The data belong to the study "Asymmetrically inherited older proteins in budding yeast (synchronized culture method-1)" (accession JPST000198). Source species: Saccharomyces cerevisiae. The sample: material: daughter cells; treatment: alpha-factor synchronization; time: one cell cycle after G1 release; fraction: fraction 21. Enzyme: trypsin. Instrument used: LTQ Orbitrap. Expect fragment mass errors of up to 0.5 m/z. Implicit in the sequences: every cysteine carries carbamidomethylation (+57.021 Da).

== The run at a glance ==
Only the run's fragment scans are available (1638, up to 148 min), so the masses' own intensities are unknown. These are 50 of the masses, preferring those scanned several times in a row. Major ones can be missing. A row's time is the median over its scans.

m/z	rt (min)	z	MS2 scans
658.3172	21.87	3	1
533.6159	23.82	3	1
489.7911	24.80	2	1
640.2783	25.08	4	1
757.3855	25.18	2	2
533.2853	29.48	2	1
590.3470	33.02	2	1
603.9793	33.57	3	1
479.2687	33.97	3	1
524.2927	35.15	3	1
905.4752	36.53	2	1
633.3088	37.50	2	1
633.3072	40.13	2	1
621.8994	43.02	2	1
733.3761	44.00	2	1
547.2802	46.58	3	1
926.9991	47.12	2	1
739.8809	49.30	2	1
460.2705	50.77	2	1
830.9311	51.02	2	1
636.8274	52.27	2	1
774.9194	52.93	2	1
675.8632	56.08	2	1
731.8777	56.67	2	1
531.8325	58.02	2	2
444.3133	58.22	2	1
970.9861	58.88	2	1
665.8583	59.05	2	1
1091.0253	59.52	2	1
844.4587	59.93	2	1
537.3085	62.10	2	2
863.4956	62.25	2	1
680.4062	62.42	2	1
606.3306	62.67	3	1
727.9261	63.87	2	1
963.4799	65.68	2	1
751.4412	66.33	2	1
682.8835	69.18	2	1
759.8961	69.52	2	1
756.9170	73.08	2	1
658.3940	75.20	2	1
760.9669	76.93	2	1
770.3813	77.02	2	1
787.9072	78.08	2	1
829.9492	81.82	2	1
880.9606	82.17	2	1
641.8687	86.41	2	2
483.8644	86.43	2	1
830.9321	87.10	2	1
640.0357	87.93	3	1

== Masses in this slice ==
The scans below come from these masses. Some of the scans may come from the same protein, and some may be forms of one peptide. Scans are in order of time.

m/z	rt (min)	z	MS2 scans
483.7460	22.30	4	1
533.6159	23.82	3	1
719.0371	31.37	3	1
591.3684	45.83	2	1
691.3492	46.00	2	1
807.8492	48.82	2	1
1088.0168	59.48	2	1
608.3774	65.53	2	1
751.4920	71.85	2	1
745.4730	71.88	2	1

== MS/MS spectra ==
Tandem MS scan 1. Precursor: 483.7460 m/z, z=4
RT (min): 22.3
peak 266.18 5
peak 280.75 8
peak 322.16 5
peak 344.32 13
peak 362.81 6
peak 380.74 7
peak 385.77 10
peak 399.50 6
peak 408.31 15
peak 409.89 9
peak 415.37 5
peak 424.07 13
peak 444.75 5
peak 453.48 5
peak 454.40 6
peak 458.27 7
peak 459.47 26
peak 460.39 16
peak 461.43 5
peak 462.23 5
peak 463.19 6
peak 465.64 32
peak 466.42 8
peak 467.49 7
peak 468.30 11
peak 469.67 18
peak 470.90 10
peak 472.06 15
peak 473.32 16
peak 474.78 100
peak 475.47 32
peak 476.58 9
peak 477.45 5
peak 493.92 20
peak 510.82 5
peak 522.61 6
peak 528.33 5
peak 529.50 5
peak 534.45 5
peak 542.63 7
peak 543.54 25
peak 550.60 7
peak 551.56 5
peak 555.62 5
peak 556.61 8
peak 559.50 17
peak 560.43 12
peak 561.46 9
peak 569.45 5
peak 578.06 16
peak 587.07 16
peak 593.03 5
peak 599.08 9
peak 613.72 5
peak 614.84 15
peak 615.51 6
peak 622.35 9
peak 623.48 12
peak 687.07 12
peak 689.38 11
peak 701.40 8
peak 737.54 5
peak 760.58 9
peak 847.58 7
ID: HKGHAGVQGNVSAETHFR
How sure: 0.99
From: BolA-like protein 1 (BOL1, Q3E793)
Matched peaks: 280.75 is y4++, 322.16 is y2, 344.32 is b7++, 408.31 is b8++, 459.47 is y3, 468.30 is y13+++, 493.92 is b10++, 543.54 is b11++, 559.50 is y10++, 578.06 is b12-H2O++, 587.07 is b12++ or b17+++, 622.35 is b13++, 623.48 is y11++, 687.07 is b14++, 689.38 is y5, 760.58 is y6, 847.58 is y7

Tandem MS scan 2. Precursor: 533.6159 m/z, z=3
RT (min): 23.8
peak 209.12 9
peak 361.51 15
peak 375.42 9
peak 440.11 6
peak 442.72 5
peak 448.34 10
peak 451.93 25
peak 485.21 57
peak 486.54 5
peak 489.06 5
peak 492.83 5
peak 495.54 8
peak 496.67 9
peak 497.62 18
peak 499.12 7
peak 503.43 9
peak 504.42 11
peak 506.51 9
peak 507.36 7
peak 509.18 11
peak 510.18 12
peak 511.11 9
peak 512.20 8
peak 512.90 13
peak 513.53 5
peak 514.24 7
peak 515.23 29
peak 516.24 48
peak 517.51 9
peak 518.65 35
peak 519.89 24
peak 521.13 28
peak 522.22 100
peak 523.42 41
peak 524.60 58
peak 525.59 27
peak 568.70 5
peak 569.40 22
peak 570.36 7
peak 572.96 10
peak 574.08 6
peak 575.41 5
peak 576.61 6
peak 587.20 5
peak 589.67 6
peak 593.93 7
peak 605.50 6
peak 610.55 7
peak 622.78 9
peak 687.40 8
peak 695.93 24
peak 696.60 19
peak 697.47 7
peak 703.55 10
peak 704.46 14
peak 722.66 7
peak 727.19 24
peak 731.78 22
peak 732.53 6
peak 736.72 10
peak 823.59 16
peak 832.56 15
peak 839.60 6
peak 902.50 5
ID: HAFVNPTENSQVKK
How sure: 0.65
Other contenders: KHAFVNPTENSQVK (prob. 0.35)
From: Protein SPA2 (SPA2, P23201), if the peptide is right
Matched peaks, taking the likeliest candidate: 209.12 is b2, 375.42 is b7-H2O++, 485.21 is b13+++, 516.24 is y9++, 569.40 is b5, 570.36 is b5 isotope, 572.96 is y10++, 622.78 is y11++, 695.93 is y12++, 703.55 is y6, 727.19 is b13++, 731.78 is y13++, 832.56 is y7

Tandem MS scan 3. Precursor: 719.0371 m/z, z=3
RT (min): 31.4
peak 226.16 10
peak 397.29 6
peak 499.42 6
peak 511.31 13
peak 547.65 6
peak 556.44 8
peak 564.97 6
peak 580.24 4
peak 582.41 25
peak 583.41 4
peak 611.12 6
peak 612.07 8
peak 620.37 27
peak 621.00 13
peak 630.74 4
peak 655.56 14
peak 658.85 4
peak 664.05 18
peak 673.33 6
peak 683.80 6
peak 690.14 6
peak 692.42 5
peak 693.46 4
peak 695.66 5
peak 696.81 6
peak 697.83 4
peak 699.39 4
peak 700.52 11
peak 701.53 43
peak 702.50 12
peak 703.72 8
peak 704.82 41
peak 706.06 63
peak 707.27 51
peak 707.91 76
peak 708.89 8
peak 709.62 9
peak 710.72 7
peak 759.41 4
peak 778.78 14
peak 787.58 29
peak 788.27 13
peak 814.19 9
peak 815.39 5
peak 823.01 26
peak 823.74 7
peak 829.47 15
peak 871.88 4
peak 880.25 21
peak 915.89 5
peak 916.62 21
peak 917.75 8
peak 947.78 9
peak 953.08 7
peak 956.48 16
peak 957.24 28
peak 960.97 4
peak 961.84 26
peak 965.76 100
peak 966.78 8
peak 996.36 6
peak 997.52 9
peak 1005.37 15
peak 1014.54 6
ID: K(+6)PHLNNEGTNQSQLANYSK(+6)
How sure: 0.65
From: Probable serine/threonine-protein kinase RTK1 (RTK1, Q12100), if the peptide is right
Matched peaks: 556.44 is b10++, 620.37 is b11++, 658.85 is y12++, 664.05 is b12++, 692.42 is b6-H2O, 701.53 is y6, 702.50 is y6 isotope, 829.47 is y7, 916.62 is y8, 917.75 is y8 isotope, 997.52 is b9

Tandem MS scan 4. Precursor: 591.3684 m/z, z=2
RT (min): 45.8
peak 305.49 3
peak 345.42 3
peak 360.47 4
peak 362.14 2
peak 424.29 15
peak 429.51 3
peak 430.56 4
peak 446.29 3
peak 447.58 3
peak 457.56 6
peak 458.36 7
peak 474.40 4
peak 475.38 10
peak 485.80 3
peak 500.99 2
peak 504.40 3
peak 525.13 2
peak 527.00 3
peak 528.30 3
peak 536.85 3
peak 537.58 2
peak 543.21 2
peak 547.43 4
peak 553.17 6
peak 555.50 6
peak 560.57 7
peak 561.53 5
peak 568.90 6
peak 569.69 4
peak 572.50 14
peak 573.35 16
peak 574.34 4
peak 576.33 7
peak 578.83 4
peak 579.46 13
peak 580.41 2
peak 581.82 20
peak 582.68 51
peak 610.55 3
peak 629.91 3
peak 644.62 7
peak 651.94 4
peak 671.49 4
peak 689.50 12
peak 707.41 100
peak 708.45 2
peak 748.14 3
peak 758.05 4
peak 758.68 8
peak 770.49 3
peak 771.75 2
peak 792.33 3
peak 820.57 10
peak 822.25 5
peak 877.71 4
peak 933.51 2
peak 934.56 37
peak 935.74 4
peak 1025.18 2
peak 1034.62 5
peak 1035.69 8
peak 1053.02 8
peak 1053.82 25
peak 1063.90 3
ID: K(+6)LNIPGELGTK(+6)
How sure: 0.99
From: Probable NADPH:adrenodoxin oxidoreductase, mitochondrial (ARH1, P48360)
Matched peaks: 424.29 is y4, 458.36 is b4-NH3, 475.38 is b4, 572.50 is b5, 582.68 is parent-H2O++, 689.50 is y7-H2O, 707.41 is y7, 708.45 is y7 isotope, 758.68 is b7, 820.57 is y8, 934.56 is y9, 935.74 is y9 isotope

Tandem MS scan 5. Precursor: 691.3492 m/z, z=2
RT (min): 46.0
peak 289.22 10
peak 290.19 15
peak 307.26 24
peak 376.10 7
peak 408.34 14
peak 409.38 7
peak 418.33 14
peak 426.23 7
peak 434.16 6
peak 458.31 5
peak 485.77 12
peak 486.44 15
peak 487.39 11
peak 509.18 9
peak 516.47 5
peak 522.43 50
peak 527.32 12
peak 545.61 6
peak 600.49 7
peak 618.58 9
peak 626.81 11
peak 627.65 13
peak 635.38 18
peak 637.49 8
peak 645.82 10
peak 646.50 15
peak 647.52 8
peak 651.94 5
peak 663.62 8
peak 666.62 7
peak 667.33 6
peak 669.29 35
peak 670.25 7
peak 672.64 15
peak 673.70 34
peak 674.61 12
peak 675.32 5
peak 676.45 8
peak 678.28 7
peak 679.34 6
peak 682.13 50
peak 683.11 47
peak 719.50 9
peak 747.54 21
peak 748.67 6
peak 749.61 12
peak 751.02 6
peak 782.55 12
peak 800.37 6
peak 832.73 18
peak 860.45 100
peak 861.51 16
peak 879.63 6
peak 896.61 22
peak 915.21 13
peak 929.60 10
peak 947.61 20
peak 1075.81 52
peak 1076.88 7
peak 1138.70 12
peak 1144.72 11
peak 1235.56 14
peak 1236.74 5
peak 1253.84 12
ID: SRIENFISQCK
How sure: 0.99
From: ER-localized J domain-containing protein 5 (ERJ5, P43613)
Matched peaks: 289.22 is y2-H2O, 290.19 is y2-NH3, 307.26 is y2, 418.33 is y3-NH3, 458.31 is a4, 486.44 is b4, 522.43 is y4, 600.49 is b5, 618.58 is b10++ or y5-NH3, 635.38 is y5, 682.13 is parent-H2O++, 747.54 is b6, 748.67 is b6 isotope, 782.55 is y6, 860.45 is b7, 861.51 is b7 isotope, 879.63 is y7-NH3, 896.61 is y7, 929.60 is b8-H2O, 947.61 is b8, 1075.81 is b9, 1076.88 is b9 isotope, 1138.70 is y9, 1235.56 is b10, 1236.74 is b10 isotope

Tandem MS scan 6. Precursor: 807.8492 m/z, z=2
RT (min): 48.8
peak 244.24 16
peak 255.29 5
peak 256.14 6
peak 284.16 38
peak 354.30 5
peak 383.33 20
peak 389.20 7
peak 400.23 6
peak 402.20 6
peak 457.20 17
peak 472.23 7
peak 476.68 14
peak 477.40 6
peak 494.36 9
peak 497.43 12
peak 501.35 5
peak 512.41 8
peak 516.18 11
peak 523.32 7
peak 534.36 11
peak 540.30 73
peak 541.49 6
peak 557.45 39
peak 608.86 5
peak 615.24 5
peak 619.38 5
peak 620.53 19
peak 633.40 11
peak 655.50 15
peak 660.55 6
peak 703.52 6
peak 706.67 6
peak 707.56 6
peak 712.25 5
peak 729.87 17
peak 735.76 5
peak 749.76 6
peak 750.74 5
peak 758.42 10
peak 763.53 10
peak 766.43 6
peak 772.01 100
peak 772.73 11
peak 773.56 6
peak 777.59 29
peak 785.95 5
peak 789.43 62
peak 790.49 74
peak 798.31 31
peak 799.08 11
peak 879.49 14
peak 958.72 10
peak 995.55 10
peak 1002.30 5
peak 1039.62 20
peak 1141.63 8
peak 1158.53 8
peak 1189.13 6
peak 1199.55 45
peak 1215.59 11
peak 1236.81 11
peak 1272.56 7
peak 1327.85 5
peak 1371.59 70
ID: VGMQCCCVYGGVPK
How sure: 0.99
From: ATP-dependent RNA helicase DBP3 (DBP3, P20447)
Matched peaks: 244.24 is y2, 383.33 is y4-NH3, 400.23 is y4, 457.20 is y5, 620.53 is y6, 729.87 is y12++, 758.42 is y13++, 879.49 is y8, 995.55 is b8, 1039.62 is y9, 1141.63 is b9-NH3, 1158.53 is b9, 1199.55 is y10, 1215.59 is b10, 1272.56 is b11, 1371.59 is b12

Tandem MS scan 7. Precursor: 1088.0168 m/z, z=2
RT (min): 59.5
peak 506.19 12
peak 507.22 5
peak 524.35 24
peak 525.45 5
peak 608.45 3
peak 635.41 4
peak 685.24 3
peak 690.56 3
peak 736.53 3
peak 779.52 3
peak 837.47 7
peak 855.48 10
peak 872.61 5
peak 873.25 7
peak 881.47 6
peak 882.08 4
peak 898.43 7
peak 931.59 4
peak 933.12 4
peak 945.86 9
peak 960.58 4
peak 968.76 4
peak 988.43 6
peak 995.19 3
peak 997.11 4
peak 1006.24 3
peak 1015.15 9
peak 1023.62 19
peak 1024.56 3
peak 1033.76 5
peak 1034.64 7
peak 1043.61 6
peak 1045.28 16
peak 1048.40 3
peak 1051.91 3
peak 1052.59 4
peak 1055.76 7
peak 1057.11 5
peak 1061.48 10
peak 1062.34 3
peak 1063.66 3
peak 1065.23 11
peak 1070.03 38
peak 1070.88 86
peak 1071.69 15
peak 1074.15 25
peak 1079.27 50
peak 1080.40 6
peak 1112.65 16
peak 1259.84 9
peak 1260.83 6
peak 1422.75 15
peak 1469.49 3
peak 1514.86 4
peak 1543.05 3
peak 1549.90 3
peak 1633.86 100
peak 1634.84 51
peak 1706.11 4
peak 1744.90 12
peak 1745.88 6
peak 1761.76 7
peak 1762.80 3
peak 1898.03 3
ID: EGVKQPNYFGSMTQCSTLK
How sure: 0.99
From: Inositol-3-phosphate synthase (INO1, P11986)
Matched peaks: 524.35 is b5-H2O, 608.45 is y5, 837.47 is y7, 855.48 is b15-H2O++, 881.47 is y15++, 898.43 is b8-H2O, 945.86 is y16++, 968.76 is y8, 995.19 is y17++, 1023.62 is y18++, 1055.76 is y9, 1063.66 is b9, 1079.27 is parent-H2O++, 1112.65 is y10, 1259.84 is y11, 1260.83 is y11 isotope, 1422.75 is y12, 1549.90 is b14-H2O, 1633.86 is y14, 1634.84 is y14 isotope, 1744.90 is y15-NH3, 1745.88 is y15-NH3 isotope, 1761.76 is y15, 1762.80 is y15 isotope, 1898.03 is b17-H2O

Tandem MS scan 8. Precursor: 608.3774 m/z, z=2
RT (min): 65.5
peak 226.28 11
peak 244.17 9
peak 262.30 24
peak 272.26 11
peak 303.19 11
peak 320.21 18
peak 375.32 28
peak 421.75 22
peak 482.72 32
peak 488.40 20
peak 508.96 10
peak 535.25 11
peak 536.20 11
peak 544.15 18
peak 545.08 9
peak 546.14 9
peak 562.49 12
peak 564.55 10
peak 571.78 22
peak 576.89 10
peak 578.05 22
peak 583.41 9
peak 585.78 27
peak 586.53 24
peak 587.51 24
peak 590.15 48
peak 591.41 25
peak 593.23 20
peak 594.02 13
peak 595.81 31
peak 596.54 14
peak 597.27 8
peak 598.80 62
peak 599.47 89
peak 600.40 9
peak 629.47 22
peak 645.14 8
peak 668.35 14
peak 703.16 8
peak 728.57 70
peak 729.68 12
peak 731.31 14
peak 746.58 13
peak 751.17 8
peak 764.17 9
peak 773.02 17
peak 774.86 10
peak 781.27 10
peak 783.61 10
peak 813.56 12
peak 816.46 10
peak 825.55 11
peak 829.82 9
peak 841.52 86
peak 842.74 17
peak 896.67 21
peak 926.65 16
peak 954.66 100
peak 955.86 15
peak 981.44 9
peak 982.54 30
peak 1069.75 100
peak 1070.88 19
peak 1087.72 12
ID: YRIPVVLLDK
How sure: 0.99
From: Fumarate reductase 2 (OSM1, P21375)
Matched peaks: 244.17 is y2-H2O, 262.30 is y2, 303.19 is b2-NH3, 320.21 is b2, 375.32 is y3, 488.40 is y4, 587.51 is y5, 599.47 is parent-H2O++, 629.47 is b5, 728.57 is b6, 729.68 is b6 isotope, 783.61 is y7, 841.52 is b7, 896.67 is y8, 954.66 is b8, 955.86 is b8 isotope, 1069.75 is b9, 1070.88 is b9 isotope

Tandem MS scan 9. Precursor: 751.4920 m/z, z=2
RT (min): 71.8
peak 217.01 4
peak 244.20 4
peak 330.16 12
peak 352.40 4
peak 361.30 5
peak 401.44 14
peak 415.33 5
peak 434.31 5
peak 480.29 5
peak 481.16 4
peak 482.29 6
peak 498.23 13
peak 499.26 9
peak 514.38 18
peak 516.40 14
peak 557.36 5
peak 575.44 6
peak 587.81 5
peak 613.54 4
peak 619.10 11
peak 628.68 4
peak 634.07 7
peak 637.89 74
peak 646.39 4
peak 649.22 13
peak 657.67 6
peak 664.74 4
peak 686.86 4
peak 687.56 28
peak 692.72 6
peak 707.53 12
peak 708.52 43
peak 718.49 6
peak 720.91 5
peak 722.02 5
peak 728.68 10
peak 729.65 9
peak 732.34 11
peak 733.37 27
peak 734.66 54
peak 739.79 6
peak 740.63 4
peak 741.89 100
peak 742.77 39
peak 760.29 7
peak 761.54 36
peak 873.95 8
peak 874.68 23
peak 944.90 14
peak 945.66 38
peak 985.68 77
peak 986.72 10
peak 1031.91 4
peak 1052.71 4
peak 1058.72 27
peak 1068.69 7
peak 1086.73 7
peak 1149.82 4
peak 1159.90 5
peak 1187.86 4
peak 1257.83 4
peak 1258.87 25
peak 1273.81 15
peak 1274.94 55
ID: K(+6)VPLIAIPTELAPK(+6)
How sure: 0.30
From: Protein SSD1 (SSD1, P24276), if the peptide is right
Matched peaks: 434.31 is y4, 557.36 is b5, 646.39 is y6-H2O, 761.54 is y7, 874.68 is y8, 945.66 is y9, 1058.72 is y10, 1068.69 is b10

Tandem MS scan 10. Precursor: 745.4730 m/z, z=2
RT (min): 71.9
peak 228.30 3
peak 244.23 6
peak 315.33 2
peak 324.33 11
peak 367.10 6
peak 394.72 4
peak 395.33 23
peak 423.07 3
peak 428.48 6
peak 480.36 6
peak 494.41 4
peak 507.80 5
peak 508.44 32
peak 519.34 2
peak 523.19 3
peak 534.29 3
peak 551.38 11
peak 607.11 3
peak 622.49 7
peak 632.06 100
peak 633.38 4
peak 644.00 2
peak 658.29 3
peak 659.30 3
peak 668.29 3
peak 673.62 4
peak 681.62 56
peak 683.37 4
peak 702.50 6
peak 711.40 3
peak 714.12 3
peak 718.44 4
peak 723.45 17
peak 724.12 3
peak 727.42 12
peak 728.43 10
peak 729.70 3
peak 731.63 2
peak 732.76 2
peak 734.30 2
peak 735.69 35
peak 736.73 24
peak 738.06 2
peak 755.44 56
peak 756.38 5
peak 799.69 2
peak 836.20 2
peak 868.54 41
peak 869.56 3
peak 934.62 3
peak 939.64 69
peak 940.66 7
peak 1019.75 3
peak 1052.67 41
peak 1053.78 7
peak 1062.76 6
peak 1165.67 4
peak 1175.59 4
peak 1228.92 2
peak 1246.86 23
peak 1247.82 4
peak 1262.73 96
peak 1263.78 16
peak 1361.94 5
ID: KVPLIAIPTELAPK
How sure: 0.99
From: Protein SSD1 (SSD1, P24276)
Matched peaks: 228.30 is b2, 244.23 is y2, 315.33 is y3, 428.48 is y4, 551.38 is b5, 622.49 is b6, 632.06 is y12++, 658.29 is y6, 681.62 is y13++, 735.69 is b7, 755.44 is y7, 756.38 is y7 isotope, 868.54 is y8, 869.56 is y8 isotope, 939.64 is y9, 940.66 is y9 isotope, 1052.67 is y10, 1053.78 is y10 isotope, 1062.76 is b10, 1228.92 is b12-H2O, 1246.86 is b12, 1247.82 is b12 isotope, 1262.73 is y12, 1263.78 is y12 isotope, 1361.94 is y13

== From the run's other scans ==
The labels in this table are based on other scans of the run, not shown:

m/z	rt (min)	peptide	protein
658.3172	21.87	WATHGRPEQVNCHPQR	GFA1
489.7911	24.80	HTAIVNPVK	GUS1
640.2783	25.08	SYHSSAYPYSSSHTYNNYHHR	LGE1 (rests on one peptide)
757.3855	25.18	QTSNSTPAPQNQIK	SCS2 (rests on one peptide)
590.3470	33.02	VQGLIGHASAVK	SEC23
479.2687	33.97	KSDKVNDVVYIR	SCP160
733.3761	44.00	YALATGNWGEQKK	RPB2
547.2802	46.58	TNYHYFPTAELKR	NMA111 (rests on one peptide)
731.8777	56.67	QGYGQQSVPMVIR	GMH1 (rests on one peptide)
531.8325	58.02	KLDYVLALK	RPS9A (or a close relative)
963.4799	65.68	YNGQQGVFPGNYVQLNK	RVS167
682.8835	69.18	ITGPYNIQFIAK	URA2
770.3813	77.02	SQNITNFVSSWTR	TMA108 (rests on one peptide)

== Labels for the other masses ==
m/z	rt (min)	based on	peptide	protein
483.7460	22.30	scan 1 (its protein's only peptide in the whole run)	HKGHAGVQGNVSAETHFR	BOL1 (rests on one peptide)
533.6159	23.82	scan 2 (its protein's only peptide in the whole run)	HAFVNPTENSQVKK (uncertain)	SPA2, if the peptide is right (rests on one peptide)
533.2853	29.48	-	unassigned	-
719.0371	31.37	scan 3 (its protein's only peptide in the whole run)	K(+6)PHLNNEGTNQSQLANYSK(+6) (uncertain)	RTK1, if the peptide is right (rests on one peptide)
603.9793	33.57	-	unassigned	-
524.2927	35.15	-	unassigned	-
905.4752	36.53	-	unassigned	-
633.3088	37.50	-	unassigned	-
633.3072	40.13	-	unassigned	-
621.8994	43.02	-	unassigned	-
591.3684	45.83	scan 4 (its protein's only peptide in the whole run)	K(+6)LNIPGELGTK(+6)	ARH1 (rests on one peptide)
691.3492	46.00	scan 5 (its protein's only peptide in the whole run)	SRIENFISQCK	ERJ5 (rests on one peptide)
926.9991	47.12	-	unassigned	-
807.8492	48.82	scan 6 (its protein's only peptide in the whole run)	VGMQCCCVYGGVPK	DBP3 (rests on one peptide)
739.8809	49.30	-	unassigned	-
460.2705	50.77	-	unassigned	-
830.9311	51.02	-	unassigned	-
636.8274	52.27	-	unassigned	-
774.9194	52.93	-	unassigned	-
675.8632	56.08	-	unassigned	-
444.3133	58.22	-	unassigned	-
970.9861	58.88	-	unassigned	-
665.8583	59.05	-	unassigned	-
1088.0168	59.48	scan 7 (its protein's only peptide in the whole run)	EGVKQPNYFGSMTQCSTLK	INO1 (rests on one peptide)
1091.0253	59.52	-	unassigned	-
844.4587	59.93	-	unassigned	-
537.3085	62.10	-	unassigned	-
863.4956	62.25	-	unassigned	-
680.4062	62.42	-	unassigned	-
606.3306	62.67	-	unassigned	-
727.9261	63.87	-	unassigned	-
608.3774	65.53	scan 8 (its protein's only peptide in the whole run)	YRIPVVLLDK	OSM1 (rests on one peptide)
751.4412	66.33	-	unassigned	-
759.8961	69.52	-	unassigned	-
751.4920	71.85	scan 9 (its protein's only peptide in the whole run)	K(+6)VPLIAIPTELAPK(+6) (only a guess)	SSD1, if the peptide is right (rests on one peptide)
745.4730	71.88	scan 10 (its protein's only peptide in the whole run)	KVPLIAIPTELAPK	SSD1 (rests on one peptide)
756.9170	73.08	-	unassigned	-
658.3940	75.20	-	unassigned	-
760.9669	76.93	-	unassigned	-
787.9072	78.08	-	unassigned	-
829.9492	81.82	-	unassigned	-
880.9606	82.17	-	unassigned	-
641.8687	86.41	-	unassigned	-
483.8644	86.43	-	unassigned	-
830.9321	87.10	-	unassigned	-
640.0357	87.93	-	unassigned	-